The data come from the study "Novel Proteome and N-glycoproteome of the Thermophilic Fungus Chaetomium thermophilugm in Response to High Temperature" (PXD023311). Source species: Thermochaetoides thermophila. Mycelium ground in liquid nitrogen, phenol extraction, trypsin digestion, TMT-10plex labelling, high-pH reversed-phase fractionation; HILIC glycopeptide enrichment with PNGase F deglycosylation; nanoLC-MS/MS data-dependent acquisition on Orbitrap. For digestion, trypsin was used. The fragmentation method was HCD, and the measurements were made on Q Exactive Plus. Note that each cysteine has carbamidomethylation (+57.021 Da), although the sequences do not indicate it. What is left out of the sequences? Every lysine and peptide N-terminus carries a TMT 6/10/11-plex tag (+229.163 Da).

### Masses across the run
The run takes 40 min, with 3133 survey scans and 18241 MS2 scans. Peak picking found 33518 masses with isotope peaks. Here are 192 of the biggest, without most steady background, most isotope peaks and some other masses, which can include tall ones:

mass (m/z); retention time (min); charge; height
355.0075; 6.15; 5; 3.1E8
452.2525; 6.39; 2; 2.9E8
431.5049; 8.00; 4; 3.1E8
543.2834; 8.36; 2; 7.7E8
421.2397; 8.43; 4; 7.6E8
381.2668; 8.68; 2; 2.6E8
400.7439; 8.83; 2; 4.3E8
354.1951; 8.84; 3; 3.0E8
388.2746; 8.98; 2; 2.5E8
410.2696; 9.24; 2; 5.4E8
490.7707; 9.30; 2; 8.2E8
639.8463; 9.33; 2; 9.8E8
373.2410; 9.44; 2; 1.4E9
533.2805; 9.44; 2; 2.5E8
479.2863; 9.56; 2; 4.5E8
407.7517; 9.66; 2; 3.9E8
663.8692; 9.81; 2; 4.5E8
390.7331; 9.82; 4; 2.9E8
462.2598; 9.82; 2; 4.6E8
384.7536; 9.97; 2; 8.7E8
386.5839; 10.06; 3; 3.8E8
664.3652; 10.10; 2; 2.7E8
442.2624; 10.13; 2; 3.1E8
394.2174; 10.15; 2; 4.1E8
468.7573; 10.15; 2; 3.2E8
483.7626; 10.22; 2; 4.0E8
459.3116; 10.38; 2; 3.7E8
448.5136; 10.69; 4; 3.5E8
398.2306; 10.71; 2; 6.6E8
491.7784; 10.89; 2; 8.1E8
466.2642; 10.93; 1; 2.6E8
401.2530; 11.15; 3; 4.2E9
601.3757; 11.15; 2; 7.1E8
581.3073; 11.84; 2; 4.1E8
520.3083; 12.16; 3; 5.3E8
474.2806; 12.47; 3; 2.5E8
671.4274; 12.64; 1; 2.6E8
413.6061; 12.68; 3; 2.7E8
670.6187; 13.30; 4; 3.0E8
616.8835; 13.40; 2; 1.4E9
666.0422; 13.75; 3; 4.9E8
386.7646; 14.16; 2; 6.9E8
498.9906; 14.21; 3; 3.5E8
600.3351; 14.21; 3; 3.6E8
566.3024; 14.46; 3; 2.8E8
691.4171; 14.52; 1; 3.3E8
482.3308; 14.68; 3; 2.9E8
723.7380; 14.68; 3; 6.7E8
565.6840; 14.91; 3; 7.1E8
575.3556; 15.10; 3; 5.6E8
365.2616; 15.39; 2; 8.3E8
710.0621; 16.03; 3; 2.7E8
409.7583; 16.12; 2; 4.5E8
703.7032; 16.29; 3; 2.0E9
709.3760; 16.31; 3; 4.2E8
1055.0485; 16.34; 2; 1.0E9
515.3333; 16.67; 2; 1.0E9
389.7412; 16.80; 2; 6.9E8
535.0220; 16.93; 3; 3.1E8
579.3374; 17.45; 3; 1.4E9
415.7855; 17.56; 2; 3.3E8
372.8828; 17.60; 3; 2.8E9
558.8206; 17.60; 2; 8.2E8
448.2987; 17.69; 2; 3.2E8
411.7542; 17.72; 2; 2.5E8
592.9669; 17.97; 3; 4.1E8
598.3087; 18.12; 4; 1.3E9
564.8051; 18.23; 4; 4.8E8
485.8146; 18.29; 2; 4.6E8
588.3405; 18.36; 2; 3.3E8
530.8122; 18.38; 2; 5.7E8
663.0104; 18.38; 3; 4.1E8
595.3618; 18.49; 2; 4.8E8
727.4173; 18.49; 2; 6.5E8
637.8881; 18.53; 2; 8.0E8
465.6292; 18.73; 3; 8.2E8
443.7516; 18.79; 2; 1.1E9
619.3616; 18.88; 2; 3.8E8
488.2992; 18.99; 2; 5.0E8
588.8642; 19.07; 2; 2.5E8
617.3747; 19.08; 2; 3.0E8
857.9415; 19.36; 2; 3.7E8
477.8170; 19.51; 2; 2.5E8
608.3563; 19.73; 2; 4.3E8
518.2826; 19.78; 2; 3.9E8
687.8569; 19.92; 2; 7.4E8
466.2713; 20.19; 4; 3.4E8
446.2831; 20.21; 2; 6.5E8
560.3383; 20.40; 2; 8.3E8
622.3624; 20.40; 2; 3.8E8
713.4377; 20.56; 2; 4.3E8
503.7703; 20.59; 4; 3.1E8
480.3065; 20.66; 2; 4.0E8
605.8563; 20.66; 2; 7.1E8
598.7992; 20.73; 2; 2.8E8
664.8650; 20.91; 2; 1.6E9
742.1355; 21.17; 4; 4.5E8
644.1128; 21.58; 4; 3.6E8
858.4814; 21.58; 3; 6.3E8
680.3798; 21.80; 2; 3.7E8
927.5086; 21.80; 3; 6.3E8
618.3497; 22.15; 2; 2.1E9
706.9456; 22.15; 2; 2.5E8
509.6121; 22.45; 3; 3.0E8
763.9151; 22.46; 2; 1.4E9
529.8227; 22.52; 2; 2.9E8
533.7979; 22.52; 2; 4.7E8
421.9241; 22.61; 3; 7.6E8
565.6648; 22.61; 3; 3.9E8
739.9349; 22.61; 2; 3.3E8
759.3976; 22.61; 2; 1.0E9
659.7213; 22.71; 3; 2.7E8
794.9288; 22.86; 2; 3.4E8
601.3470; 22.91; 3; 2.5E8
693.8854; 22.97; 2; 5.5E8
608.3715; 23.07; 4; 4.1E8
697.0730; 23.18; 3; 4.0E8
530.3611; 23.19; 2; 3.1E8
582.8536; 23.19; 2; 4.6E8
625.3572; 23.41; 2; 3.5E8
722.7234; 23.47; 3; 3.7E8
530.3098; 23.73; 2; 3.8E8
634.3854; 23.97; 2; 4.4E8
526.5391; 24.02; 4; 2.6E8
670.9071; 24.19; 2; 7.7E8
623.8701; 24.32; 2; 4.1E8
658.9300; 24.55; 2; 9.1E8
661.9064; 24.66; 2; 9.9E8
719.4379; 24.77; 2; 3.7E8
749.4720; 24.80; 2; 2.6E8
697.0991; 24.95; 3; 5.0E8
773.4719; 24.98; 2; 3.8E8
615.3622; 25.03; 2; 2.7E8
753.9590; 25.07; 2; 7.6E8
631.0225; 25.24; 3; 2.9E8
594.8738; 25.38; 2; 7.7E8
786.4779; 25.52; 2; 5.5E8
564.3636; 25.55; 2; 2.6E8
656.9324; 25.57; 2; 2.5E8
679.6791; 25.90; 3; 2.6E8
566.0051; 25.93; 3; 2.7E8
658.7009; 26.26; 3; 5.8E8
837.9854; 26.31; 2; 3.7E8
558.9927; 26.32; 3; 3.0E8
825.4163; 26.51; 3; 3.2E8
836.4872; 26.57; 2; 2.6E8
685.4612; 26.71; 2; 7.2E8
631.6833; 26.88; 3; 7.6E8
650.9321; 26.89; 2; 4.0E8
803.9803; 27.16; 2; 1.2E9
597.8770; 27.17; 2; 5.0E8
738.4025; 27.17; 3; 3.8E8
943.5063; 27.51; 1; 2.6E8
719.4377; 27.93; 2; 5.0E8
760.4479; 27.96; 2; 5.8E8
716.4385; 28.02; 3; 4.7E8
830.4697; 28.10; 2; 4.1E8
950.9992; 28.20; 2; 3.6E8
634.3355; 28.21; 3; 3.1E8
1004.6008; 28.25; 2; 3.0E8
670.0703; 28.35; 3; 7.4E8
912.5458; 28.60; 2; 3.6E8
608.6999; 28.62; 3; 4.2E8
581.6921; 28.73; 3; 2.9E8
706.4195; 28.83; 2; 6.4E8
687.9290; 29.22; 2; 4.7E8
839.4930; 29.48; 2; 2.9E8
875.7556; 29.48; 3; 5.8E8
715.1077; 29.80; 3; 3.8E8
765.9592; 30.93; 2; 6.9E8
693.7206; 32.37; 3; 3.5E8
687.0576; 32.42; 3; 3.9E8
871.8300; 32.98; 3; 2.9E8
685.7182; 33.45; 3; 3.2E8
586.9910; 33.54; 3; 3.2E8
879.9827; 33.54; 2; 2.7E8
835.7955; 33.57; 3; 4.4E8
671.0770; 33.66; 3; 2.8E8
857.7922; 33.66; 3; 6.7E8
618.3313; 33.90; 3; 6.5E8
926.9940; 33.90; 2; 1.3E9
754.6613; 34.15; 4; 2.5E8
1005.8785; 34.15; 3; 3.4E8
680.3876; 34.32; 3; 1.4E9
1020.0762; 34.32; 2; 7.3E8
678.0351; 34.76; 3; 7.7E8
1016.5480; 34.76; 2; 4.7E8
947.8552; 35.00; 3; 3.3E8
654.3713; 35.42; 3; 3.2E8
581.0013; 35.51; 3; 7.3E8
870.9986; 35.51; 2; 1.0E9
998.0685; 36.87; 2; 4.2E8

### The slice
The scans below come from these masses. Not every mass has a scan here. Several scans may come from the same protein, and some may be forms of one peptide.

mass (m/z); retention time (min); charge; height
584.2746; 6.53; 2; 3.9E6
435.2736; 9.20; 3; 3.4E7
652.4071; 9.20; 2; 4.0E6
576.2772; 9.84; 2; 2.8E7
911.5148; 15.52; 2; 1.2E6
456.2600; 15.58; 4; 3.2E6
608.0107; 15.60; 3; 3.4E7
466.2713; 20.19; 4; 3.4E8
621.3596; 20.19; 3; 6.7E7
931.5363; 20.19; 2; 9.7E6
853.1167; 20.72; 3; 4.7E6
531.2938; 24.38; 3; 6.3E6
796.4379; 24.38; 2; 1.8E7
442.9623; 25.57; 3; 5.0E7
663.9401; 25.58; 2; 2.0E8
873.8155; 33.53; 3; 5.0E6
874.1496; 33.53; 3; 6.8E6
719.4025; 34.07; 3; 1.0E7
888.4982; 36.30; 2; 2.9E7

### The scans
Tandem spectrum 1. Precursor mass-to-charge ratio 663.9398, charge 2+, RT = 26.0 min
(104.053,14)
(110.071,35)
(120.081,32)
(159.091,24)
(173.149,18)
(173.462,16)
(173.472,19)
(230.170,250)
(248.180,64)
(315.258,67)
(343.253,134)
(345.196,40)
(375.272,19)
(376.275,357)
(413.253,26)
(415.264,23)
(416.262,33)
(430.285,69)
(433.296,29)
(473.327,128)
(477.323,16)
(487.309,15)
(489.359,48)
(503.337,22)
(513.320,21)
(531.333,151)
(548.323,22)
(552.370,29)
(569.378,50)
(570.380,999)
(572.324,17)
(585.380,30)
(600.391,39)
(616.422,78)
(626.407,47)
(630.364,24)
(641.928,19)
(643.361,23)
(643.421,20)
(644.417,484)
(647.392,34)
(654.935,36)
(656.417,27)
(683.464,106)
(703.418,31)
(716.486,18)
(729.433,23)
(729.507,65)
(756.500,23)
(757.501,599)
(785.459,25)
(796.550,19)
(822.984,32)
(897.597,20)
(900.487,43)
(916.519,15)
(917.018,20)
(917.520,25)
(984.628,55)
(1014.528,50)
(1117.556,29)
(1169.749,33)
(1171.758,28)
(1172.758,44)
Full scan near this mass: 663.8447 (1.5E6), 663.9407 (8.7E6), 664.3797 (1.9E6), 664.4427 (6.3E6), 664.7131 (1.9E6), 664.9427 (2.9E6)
Proposed peptide: LSTLIPPK
Confidence: 99%
Annotation: cleaved tag at 230.17 | a1 at 315.26 | b1 at 343.25 | y1 at 376.28 | b2 at 430.29 | y2 at 473.33 | a3 at 503.34 | b3-H2O at 513.32 | b3 at 531.33 | y3-H2O at 552.37 | y3 at 570.38 | a4 at 616.42 | b4-H2O at 626.41 | b4 at 644.42 | p-H2O++ at 654.94 | y4 at 683.46 | a5 at 729.51 | b5 at 757.50 | y5 at 796.55 | y6 at 897.60 | y7 at 984.63

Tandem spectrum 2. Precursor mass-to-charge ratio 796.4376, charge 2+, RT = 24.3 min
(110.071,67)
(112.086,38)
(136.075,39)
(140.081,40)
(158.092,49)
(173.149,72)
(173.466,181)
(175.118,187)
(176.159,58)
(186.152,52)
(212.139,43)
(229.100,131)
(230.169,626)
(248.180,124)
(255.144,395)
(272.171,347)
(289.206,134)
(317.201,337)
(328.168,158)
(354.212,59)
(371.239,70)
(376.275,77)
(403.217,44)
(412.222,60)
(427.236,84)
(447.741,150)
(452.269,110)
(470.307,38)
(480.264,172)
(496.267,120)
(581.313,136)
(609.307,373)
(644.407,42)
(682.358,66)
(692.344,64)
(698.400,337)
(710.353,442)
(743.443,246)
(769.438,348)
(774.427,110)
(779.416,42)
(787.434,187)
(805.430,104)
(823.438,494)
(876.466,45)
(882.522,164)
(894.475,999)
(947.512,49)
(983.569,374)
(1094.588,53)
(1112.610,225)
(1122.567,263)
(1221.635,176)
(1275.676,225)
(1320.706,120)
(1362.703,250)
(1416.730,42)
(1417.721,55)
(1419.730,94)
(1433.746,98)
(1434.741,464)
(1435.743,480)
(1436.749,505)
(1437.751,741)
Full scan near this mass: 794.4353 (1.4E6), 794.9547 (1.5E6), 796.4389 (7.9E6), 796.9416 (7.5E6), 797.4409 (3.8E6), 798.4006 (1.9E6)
Proposed peptide: SYETIAPMVVPR
Confidence: 99%
Annotation: imm. R-NH3 at 112.09 | imm. Y at 136.08 | y1-NH3 at 158.09 | y1 at 175.12 | internal-PM at 229.10 | cleaved tag at 230.17 | y2-NH3 at 255.14 | y2 at 272.17 | a1 at 289.21 | b1 at 317.20 | internal-PMV at 328.17 | y3-NH3 at 354.21 | y3 at 371.24 | internal-PMVV at 427.24 | a2 at 452.27 | y4 at 470.31 | b2 at 480.26 | a3 at 581.31 | b3 at 609.31 | a4 at 682.36 | b4-H2O at 692.34 | y6 at 698.40 | b4 at 710.35 | y7 at 769.44 | p-H2O++ at 787.43 | b5-H2O at 805.43 | b5 at 823.44 | b6-H2O at 876.47 | y8 at 882.52 | b6 at 894.48 | y9 at 983.57 | y10 at 1112.61 | b8 at 1122.57 | b9 at 1221.64 | y11 at 1275.68 | b10 at 1320.71

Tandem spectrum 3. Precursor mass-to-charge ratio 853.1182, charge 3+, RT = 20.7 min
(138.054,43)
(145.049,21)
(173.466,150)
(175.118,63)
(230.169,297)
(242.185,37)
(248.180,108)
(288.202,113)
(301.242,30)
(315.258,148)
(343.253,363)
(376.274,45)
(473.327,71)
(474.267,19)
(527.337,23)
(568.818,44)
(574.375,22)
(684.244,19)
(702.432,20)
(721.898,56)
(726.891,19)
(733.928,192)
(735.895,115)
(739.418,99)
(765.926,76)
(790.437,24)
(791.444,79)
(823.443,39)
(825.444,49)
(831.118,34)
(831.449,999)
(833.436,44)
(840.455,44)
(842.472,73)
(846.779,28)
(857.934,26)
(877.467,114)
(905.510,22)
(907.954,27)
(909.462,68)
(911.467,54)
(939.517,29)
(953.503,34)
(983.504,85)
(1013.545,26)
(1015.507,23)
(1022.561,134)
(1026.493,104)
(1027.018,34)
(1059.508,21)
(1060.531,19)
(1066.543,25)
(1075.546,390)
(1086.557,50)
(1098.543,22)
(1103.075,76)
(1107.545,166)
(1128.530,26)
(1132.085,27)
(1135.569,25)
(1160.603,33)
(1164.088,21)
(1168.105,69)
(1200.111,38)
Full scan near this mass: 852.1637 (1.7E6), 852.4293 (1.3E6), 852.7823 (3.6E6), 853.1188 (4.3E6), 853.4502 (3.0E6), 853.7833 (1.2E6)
Proposed peptide: LPSPDGDDSKPM(+15.99)PSAIGELR as its M+1 isotope
Confidence: 99%
Annotation: y1 at 175.12 | cleaved tag at 230.17 | y2 at 288.20 | a1 at 315.26 | b1 at 343.25 | y4 at 474.27 | b3 at 527.34 | b10-H2O++ at 726.89 | y12-CH4SO++ at 733.93 | b10++ at 735.90 | b5 at 739.42 | y12++ at 765.93 | y13-CH4SO++ at 791.44 | y13++ at 823.44 | y8-NH3 at 825.44 | p-CH4SO+++ at 831.45 | y8 at 842.47 | p-H2O+++ at 846.78 | b12++ at 857.93 | y15-CH4SO++ at 877.47 | y15++ at 909.46 | b7 at 911.47 | y17-CH4SO++ at 983.50 | y17++ at 1015.51 | y10-CH4SO at 1022.56 | b8 at 1026.49 | y19-CH4SO++ at 1075.55 | y10 at 1086.56 | y19-H2O++ at 1098.54 | y19++ at 1107.55

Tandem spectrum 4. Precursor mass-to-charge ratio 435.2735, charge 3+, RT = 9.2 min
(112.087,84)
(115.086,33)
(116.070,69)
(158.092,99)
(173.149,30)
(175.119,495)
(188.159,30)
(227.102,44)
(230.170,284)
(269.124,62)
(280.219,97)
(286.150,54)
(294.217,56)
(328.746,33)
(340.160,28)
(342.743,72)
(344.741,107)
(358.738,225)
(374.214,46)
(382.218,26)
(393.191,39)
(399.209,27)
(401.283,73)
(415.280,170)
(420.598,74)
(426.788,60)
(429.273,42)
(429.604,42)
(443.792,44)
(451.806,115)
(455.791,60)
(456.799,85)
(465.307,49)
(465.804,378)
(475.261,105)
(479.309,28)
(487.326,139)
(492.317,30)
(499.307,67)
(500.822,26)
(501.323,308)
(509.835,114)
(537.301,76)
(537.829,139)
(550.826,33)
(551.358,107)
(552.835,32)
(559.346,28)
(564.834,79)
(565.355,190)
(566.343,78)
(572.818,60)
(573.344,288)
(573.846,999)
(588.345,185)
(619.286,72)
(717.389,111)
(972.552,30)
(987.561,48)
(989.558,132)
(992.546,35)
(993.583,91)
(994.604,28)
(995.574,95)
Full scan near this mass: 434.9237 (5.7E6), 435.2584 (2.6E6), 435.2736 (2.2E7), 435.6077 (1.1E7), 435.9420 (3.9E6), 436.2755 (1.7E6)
Proposed peptide: KELTAQR
Confidence: 99%
Annotation: imm. R-NH3 at 112.09 | y1-NH3 at 158.09 | y1 at 175.12 | cleaved tag at 230.17 | y2-NH3 at 286.15 | b1++ at 294.22 | b2++ at 358.74 | y3 at 374.21 | b3++ at 415.28 | p-H2O+++ at 429.27 | p-H2O+++ isotope at 429.60 | b4-H2O++ at 456.80 | b4++ at 465.80 | y4 at 475.26 | b5-H2O++ at 492.32 | b5++ at 501.32 | b6++ at 565.36 | y5 at 588.35 | y6 at 717.39

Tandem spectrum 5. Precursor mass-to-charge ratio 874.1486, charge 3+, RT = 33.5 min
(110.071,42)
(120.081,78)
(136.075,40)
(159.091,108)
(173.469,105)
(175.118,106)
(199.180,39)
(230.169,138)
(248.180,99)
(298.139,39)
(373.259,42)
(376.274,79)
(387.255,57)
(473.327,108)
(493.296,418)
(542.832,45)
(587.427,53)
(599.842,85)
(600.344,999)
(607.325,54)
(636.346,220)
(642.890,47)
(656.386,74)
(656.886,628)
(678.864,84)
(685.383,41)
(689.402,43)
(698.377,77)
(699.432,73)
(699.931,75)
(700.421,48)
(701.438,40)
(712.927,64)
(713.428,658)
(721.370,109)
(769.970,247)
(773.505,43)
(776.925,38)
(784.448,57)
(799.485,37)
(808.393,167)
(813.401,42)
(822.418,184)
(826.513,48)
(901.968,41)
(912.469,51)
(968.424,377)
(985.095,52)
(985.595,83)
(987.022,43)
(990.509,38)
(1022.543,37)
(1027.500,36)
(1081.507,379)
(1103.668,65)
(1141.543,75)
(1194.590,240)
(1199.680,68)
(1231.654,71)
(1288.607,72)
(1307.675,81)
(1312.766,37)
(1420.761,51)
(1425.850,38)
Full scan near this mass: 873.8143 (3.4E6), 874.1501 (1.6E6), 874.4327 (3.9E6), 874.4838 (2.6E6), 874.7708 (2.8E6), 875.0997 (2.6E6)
Proposed peptide: KWPDVDLLIICGDFQSVR as its M+1 isotope
Confidence: 99%
Annotation: imm. F at 120.08 | imm. W at 159.09 | y1 at 175.12 | cleaved tag at 230.17 | b2++ at 387.26 | b4++ at 493.30 | b5++ at 542.83 | b1 at 587.43 | b6++ at 600.34 | y5 at 636.35 | b7++ at 656.89 | b8++ at 713.43 | b9++ at 769.97 | b2 at 773.51 | y7 at 808.39 | b10++ at 826.51 | y8 at 968.42 | y9 at 1081.51 | y10 at 1194.59 | b6 at 1199.68 | y11 at 1307.68 | b7 at 1312.77 | y12 at 1420.76 | b8 at 1425.85

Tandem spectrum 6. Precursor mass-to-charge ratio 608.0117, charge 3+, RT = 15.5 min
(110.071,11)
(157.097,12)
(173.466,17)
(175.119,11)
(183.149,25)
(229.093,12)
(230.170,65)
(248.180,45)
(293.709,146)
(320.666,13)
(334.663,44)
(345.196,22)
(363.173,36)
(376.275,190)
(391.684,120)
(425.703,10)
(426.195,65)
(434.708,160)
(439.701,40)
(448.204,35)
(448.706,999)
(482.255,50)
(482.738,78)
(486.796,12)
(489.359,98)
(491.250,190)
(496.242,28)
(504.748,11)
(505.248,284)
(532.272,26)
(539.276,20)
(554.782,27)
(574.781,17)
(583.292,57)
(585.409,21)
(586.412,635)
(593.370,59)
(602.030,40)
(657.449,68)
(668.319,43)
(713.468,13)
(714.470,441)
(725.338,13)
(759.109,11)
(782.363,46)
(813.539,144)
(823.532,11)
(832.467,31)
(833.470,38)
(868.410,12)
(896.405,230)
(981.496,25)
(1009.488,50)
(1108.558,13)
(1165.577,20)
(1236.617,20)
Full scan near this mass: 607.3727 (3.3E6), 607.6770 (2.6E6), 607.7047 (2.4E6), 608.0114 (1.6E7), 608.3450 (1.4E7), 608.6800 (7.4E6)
Proposed peptide: DHGEGGNIVGAPLK
Confidence: 99%
Annotation: imm. H at 110.07 | internal-VG at 157.10 | internal-GGN at 229.09 | cleaved tag at 230.17 | y3++ at 293.71 | b4++ at 334.66 | b1 at 345.20 | b5++ at 363.17 | y1 at 376.28 | b6++ at 391.68 | b7-H2O++ at 439.70 | b7++ at 448.71 | b2 at 482.26 | y2 at 489.36 | b8-H2O++ at 496.24 | b8++ at 505.25 | b3 at 539.28 | b9++ at 554.78 | b10-NH3++ at 574.78 | b10++ at 583.29 | y3 at 586.41 | y4 at 657.45 | b4 at 668.32 | y5 at 714.47 | b5 at 725.34 | b6 at 782.36 | y6 at 813.54 | a7 at 868.41 | b7 at 896.41 | a8 at 981.50 | b8 at 1009.49 | b9 at 1108.56 | b10 at 1165.58 | b11 at 1236.62

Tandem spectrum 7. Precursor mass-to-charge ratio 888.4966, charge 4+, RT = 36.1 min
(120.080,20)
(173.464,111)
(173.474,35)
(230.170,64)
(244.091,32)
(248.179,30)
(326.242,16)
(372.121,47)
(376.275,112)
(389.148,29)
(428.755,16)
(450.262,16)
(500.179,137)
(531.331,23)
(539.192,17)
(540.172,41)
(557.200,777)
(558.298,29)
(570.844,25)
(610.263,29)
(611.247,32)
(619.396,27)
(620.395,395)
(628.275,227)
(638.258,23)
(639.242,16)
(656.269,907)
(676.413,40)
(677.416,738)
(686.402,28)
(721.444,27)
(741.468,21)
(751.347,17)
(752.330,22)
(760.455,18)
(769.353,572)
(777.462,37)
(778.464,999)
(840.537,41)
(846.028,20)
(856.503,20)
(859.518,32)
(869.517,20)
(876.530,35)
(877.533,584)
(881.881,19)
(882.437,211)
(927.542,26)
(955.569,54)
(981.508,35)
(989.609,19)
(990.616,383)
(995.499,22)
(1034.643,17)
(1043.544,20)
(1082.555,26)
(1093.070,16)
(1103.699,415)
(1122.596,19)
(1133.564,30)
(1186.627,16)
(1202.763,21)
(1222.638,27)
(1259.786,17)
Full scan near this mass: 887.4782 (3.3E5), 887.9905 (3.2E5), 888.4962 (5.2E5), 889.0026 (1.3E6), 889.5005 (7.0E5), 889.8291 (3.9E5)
Proposed peptide: SLTPIVDPSLLVQDSEYLETHLIVVPTNAR as its M+2 isotope
Confidence: 55%
Annotation: cleaved tag at 230.17 | b3 at 531.33 | y5 at 558.30 | b5 at 741.47 | b6 at 840.54 | y8 at 869.52 | b7 at 955.57

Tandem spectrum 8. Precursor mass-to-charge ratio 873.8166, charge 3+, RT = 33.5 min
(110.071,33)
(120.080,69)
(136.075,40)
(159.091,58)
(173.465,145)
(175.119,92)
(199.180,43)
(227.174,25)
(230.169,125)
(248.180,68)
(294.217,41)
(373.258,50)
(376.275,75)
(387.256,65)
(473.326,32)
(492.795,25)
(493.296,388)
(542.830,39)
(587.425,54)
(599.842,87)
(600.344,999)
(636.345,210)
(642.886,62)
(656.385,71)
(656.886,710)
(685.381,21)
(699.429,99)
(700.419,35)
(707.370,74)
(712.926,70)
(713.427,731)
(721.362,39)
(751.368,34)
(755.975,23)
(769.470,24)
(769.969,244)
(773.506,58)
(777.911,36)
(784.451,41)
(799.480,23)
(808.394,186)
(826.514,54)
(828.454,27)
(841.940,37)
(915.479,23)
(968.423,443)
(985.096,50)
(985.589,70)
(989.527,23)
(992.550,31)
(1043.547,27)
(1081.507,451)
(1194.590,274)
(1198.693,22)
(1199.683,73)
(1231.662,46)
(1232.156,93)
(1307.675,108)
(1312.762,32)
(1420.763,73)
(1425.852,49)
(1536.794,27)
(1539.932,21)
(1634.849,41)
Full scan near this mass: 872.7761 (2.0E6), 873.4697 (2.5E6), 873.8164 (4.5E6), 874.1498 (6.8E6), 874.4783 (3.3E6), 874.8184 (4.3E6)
Proposed peptide: KWPDVDLLIICGDFQSVR
Confidence: 99%
Annotation: imm. F at 120.08 | imm. W at 159.09 | y1 at 175.12 | internal-LL-CO at 199.18 | internal-LL at 227.17 | cleaved tag at 230.17 | b1++ at 294.22 | b2++ at 387.26 | b4++ at 493.30 | b5++ at 542.83 | b1 at 587.43 | b6++ at 600.34 | y5 at 636.35 | b7++ at 656.89 | b8++ at 713.43 | y6 at 751.37 | b9++ at 769.97 | b2 at 773.51 | y7 at 808.39 | b10++ at 826.51 | y8 at 968.42 | b4 at 985.59 | b13++ at 992.55 | y9 at 1081.51 | y10 at 1194.59 | b6 at 1199.68 | y11 at 1307.68 | b7 at 1312.76 | y12 at 1420.76 | b8 at 1425.85 | y14 at 1634.85

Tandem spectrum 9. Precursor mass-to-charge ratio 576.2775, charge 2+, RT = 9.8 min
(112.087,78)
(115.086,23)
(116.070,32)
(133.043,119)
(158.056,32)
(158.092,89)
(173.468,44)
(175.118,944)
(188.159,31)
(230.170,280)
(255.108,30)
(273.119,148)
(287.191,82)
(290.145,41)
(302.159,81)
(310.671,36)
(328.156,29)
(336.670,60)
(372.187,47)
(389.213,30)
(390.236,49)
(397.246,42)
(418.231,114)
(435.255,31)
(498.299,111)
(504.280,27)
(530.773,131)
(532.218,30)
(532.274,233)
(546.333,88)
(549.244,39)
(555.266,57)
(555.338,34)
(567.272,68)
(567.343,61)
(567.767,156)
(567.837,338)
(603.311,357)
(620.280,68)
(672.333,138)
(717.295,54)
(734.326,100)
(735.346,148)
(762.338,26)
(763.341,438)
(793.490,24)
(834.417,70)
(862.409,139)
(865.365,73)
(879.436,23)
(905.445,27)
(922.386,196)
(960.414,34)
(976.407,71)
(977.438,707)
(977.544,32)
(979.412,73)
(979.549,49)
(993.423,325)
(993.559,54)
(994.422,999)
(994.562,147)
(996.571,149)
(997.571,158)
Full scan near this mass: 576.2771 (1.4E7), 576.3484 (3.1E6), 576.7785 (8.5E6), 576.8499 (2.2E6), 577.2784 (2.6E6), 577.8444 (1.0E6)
Proposed peptide: GMNACVDR
Confidence: 99%
Annotation: imm. R-NH3 at 112.09 | imm. C(cam) at 133.04 | y1-NH3 at 158.09 | y1 at 175.12 | cleaved tag at 230.17 | y2-NH3 at 273.12 | b1 at 287.19 | y2 at 290.15 | y3-NH3 at 372.19 | y3 at 389.21 | a2 at 390.24 | b2 at 418.23 | a3 at 504.28 | y4-NH3 at 532.22 | b3 at 532.27 | y4 at 549.24 | p-H2O++ at 567.27 | p-NH3++ at 567.77 | b4 at 603.31 | y5 at 620.28 | y6-NH3 at 717.30 | y6 at 734.33 | a5 at 735.35 | b5 at 763.34 | a6 at 834.42 | b6 at 862.41 | y7 at 865.37 | b7-NH3 at 960.41 | b7 at 977.44

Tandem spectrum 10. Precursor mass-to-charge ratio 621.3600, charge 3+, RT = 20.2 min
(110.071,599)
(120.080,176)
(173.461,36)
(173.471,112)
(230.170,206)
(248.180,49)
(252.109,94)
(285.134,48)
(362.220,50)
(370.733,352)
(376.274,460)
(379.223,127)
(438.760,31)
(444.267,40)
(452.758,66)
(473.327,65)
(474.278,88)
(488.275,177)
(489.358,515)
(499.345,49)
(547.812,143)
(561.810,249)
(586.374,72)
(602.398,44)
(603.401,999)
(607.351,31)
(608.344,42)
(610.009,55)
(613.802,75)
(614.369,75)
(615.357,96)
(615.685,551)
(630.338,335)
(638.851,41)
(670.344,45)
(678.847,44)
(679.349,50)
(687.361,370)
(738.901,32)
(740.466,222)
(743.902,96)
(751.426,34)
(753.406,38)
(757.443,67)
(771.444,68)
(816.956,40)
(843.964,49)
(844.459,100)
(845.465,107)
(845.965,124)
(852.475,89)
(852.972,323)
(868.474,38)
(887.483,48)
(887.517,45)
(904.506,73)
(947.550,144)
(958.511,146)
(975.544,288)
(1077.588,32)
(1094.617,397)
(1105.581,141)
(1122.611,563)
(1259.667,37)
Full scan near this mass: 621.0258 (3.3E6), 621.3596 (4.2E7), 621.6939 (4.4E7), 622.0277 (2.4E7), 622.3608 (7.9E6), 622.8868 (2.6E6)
Proposed peptide: IREEFAFHNLK
Confidence: 99%
Annotation: imm. H at 110.07 | imm. F at 120.08 | cleaved tag at 230.17 | internal-HN at 252.11 | internal-FH at 285.13 | y4-NH3++ at 362.22 | y4++ at 370.73 | y1 at 376.27 | b4++ at 379.22 | y5++ at 444.27 | b5++ at 452.76 | b6++ at 488.28 | y2 at 489.36 | b7++ at 561.81 | y3-NH3 at 586.37 | y3 at 603.40 | p-H2O+++ at 615.36 | p-NH3+++ at 615.69 | b8++ at 630.34 | b9-NH3++ at 678.85 | b9-NH3++ isotope at 679.35 | b9++ at 687.36 | y4 at 740.47 | b10++ at 743.90 | b4 at 757.44 | b5-NH3 at 887.48 | b5 at 904.51 | a6 at 947.55 | b6-NH3 at 958.51 | b6 at 975.54 | a7 at 1094.62 | b7-NH3 at 1105.58 | b7 at 1122.61 | b8 at 1259.67

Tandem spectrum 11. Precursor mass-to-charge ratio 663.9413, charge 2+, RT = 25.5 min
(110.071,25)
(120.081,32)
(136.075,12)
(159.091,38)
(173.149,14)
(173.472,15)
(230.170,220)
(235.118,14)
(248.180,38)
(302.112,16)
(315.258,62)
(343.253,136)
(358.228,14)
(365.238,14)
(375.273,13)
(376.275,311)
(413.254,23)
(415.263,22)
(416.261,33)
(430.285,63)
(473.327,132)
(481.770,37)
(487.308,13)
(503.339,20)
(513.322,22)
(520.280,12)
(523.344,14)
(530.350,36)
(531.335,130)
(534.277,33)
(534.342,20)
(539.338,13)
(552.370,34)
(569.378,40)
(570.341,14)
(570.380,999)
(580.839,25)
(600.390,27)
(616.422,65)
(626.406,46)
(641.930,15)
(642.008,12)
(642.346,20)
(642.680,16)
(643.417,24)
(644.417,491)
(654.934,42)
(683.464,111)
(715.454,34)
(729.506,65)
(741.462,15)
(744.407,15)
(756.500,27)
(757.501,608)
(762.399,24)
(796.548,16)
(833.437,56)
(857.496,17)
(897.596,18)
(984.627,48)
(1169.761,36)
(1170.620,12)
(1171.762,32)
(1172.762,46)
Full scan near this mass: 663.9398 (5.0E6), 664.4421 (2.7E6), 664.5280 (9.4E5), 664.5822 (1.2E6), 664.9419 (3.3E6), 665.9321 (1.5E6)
The same precursor as scan 1. The peaks in common include scan 1's b5, y1, y2, y3, y4, y5, y6 and y7.
Proposed peptide: LSTLIPPK
Confidence: 99%
Annotation: cleaved tag at 230.17 | a1 at 315.26 | b1 at 343.25 | y1 at 376.28 | b2 at 430.29 | y2 at 473.33 | a3 at 503.34 | b3-H2O at 513.32 | b3 at 531.34 | y3-H2O at 552.37 | y3 at 570.38 | a4 at 616.42 | b4-H2O at 626.41 | b4 at 644.42 | p-H2O++ at 654.93 | y4 at 683.46 | a5 at 729.51 | b5 at 757.50 | y5 at 796.55 | y6 at 897.60 | y7 at 984.63

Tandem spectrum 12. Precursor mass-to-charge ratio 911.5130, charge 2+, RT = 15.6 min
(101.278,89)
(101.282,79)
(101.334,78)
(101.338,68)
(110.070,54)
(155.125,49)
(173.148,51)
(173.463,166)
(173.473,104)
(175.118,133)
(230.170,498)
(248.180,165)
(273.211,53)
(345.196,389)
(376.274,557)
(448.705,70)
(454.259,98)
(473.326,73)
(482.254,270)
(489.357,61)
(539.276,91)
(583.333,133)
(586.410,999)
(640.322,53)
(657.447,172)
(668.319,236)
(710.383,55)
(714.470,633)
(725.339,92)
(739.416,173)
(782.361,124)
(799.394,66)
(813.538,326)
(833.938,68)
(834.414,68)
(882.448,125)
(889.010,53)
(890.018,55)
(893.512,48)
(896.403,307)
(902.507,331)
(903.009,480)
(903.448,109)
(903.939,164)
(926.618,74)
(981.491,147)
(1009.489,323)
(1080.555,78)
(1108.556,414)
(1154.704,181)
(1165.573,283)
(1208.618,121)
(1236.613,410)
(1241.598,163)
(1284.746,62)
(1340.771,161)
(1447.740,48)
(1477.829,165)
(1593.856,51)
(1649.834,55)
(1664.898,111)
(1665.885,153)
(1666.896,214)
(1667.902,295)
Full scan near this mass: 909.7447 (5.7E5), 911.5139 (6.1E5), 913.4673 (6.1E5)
Same neutral mass as scan 6, in a different charge state and at about the same time. The peaks in common include scan 6's b10, b11, y1, y2, y3, y4, y5 and y6.
Proposed peptide: DHGEGGNIVGAPLK
Confidence: 99%
Annotation: imm. H at 110.07 | cleaved tag at 230.17 | b1 at 345.20 | y1 at 376.27 | b7++ at 448.71 | a2 at 454.26 | b2 at 482.25 | y2 at 489.36 | b3 at 539.28 | y3 at 586.41 | a4 at 640.32 | y4 at 657.45 | b4 at 668.32 | y5 at 714.47 | b5 at 725.34 | y13++ at 739.42 | b6 at 782.36 | y6 at 813.54 | b7 at 896.40 | p-H2O++ at 902.51 | p-H2O++ isotope at 903.01 | y7 at 926.62 | a8 at 981.49 | b8 at 1009.49 | a9 at 1080.56 | b9 at 1108.56 | y10 at 1154.70 | b10 at 1165.57 | a11 at 1208.62 | b11 at 1236.61 | y12 at 1340.77 | y13 at 1477.83

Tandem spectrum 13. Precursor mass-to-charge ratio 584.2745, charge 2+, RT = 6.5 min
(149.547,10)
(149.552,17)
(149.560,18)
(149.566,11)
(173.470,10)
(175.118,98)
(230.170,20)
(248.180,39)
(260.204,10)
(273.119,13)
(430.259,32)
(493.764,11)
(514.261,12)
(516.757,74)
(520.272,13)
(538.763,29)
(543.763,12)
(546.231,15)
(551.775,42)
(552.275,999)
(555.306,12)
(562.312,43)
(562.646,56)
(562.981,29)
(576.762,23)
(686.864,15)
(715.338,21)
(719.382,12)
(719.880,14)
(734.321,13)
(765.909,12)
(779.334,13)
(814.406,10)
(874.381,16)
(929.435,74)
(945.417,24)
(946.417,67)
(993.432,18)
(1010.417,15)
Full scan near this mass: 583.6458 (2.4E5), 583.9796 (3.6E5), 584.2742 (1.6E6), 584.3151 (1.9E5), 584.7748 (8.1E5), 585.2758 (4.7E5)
Compared with scan 9, the neutral mass is about 15.99 Da heavier. Recurring here: that scan's y1 and y6. Moved by the same mass: that scan's b5 to 779.33, b7 to 993.43.
Proposed peptide: GM(+15.99)NACVDR
Confidence: 90%
Annotation: y1 at 175.12 | cleaved tag at 230.17 | y2-NH3 at 273.12 | a3 at 520.27 | p-CH4SO++ at 552.28 | b4-CH4SO at 555.31 | b5-CH4SO at 715.34 | y6 at 734.32 | b5 at 779.33 | b6-CH4SO at 814.41 | b7-CH4SO at 929.44 | b7 at 993.43

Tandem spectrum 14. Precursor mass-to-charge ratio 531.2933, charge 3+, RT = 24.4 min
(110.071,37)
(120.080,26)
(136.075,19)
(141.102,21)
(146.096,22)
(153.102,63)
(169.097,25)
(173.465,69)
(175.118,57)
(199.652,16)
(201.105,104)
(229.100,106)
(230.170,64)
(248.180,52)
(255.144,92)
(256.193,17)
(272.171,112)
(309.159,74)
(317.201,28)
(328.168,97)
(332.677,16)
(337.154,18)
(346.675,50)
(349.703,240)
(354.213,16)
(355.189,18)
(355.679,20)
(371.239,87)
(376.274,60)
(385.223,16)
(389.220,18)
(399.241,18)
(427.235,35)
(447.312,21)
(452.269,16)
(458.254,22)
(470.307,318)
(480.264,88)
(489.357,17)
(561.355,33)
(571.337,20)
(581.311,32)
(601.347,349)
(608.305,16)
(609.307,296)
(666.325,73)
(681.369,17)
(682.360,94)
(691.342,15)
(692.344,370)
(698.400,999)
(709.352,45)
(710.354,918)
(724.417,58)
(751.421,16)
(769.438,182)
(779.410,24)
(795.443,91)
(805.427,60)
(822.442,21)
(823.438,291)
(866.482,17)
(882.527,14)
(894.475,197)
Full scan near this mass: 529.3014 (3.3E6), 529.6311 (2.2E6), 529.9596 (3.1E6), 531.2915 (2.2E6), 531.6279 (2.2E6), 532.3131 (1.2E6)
The same neutral mass as scan 2, in a different charge state and at about the same time. Shared peaks include scan 2's b6, y1, y2, y3, y4, y6, y7 and y8.
Proposed peptide: SYETIAPMVVPR
Confidence: 99%
Annotation: imm. Y at 136.08 | internal-AP-CO at 141.10 | internal-AP at 169.10 | y1 at 175.12 | internal-PM-CO at 201.11 | internal-PM at 229.10 | cleaved tag at 230.17 | y2-NH3 at 255.14 | y2 at 272.17 | b1 at 317.20 | internal-PMV at 328.17 | y6++ at 349.70 | y3-NH3 at 354.21 | y3 at 371.24 | y7++ at 385.22 | internal-PMVV at 427.24 | a2 at 452.27 | y4 at 470.31 | b2 at 480.26 | a3 at 581.31 | y5 at 601.35 | b3 at 609.31 | y6-NH3 at 681.37 | a4 at 682.36 | b4-H2O at 692.34 | y6 at 698.40 | b4 at 710.35 | y7 at 769.44 | a5 at 795.44 | b5-H2O at 805.43 | b5 at 823.44 | a6 at 866.48 | y8 at 882.53 | b6 at 894.48

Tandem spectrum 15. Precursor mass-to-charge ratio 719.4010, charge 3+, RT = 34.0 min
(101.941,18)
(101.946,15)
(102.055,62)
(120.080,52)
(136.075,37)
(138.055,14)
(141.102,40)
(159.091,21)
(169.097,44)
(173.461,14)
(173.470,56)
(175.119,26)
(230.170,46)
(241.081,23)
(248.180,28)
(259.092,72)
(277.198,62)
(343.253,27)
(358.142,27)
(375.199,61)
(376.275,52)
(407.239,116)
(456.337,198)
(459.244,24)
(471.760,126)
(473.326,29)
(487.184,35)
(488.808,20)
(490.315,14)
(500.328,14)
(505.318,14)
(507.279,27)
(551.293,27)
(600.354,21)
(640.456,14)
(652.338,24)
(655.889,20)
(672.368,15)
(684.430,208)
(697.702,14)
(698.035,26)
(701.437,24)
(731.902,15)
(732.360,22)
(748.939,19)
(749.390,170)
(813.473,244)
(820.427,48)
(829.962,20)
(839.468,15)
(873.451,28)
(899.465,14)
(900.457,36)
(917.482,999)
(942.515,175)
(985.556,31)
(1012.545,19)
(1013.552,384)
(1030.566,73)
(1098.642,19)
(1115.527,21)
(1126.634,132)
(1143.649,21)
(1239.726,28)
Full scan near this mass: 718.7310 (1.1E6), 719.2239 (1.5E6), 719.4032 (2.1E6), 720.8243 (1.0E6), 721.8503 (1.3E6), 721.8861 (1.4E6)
Proposed peptide: LLPMEEALLPAPTFTQR
Confidence: 99%
Annotation: imm. E at 102.06 | imm. F at 120.08 | internal-PA-CO at 141.10 | internal-PA at 169.10 | y1 at 175.12 | cleaved tag at 230.17 | internal-EE-H2O at 241.08 | internal-EE at 259.09 | b1 at 343.25 | internal-PME at 358.14 | y6++ at 375.20 | b2 at 456.34 | y8++ at 459.24 | internal-PMEE at 487.18 | y4 at 551.29 | y5 at 652.34 | y12++ at 672.37 | b4 at 684.43 | y6-NH3 at 732.36 | y6 at 749.39 | b5 at 813.47 | y7 at 820.43 | y8-H2O at 899.47 | y8-NH3 at 900.46 | y8 at 917.48 | b6 at 942.52 | a7 at 985.56 | b7 at 1013.55 | y9 at 1030.57 | a8 at 1098.64 | b8 at 1126.63 | y10 at 1143.65 | b9 at 1239.73

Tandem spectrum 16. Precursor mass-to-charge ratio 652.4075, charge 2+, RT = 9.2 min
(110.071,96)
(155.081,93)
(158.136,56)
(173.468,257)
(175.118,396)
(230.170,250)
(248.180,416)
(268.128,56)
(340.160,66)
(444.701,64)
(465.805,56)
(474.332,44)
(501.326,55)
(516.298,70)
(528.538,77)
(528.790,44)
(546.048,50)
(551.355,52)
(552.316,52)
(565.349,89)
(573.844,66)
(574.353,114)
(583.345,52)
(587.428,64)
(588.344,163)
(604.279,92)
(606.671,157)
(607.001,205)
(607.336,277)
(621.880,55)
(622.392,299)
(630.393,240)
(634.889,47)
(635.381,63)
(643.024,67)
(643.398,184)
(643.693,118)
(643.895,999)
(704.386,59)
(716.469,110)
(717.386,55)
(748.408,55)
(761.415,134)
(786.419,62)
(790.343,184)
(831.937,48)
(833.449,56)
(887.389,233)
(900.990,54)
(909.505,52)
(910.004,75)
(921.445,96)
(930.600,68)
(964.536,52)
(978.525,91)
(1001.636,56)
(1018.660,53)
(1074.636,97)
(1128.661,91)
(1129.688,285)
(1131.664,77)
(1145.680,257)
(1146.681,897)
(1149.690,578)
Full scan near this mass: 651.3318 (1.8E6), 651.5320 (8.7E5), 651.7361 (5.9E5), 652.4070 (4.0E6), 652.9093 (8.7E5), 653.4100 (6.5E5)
The same neutral mass as scan 4, at another charge and at about the same time. The peaks in common include scan 4's b4++, b5++, b6++, y1, y5 and y6.
Proposed peptide: KELTAQR
Confidence: 95%
Annotation: y1 at 175.12 | cleaved tag at 230.17 | b4++ at 465.81 | b5++ at 501.33 | b6++ at 565.35 | b1 at 587.43 | y5 at 588.34 | p-H2O++ at 643.40 | p-NH3++ at 643.90 | b2 at 716.47 | y6 at 717.39 | b4 at 930.60 | b5 at 1001.64 | b6 at 1129.69

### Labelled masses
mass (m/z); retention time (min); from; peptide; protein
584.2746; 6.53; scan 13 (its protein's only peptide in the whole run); GM(+15.99)NACVDR; Beta-glucosidase cel3A (G0SG40) (rests on one peptide)
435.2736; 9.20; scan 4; KELTAQR; Putative GTP binding protein (G0RZ49)
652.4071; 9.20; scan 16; KELTAQR; Putative GTP binding protein (G0RZ49)
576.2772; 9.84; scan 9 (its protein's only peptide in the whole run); GMNACVDR; Beta-glucosidase cel3A (G0SG40) (rests on one peptide)
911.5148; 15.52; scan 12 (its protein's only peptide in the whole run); DHGEGGNIVGAPLK; Orotate phosphoribosyltransferase (G0S8F0) (rests on one peptide)
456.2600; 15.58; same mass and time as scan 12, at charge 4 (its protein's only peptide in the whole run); DHGEGGNIVGAPLK; Orotate phosphoribosyltransferase (G0S8F0) (rests on one peptide)
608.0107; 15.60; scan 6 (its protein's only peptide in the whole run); DHGEGGNIVGAPLK; Orotate phosphoribosyltransferase (G0S8F0) (rests on one peptide)
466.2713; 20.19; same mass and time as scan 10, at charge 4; IREEFAFHNLK; Putative GTP binding protein (G0RZ49)
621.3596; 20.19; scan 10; IREEFAFHNLK; Putative GTP binding protein (G0RZ49)
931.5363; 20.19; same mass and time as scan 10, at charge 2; IREEFAFHNLK; Putative GTP binding protein (G0RZ49)
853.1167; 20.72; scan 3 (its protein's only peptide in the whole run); LPSPDGDDSKPM(+15.99)PSAIGELR as its M+1 isotope; Orotate phosphoribosyltransferase (G0S8F0) (rests on one peptide)
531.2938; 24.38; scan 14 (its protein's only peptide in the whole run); SYETIAPMVVPR; V-type proton ATPase subunit C (G0SEQ7) (rests on one peptide)
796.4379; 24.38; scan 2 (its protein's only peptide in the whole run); SYETIAPMVVPR; V-type proton ATPase subunit C (G0SEQ7) (rests on one peptide)
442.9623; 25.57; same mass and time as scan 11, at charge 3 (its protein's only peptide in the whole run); LSTLIPPK; ATP synthase f chain-like protein (G0S3Y6) (rests on one peptide)
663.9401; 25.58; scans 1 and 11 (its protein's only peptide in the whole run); LSTLIPPK; ATP synthase f chain-like protein (G0S3Y6) (rests on one peptide)
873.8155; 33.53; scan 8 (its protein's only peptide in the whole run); KWPDVDLLIICGDFQSVR; Lariat debranching enzyme C-terminal domain-containing protein (G0RYE6) (rests on one peptide)
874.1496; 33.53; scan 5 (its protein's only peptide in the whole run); KWPDVDLLIICGDFQSVR as its M+1 isotope; Lariat debranching enzyme C-terminal domain-containing protein (G0RYE6) (rests on one peptide)
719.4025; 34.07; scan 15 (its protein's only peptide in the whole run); LLPMEEALLPAPTFTQR; NUP53 (rests on one peptide)
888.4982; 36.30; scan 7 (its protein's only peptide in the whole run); SLTPIVDPSLLVQDSEYLETHLIVVPTNAR as its M+2 isotope (uncertain); V-type proton ATPase subunit C (G0SEQ7), if the peptide is right (rests on one peptide)

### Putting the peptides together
- Scans 3, 6 and 12: 2 peptides of Orotate phosphoribosyltransferase (CTHT_0029650, G0S8F0, Chaetomium thermophilum). These scans cover residues 115-128 and 172-191 of its 234 residues.
- Scans 4, 10 and 16: 2 peptides of Putative GTP binding protein (CTHT_0001700, G0RZ49, Chaetomium thermophilum). These scans cover residues 129-135 and 197-207 of its 343 residues.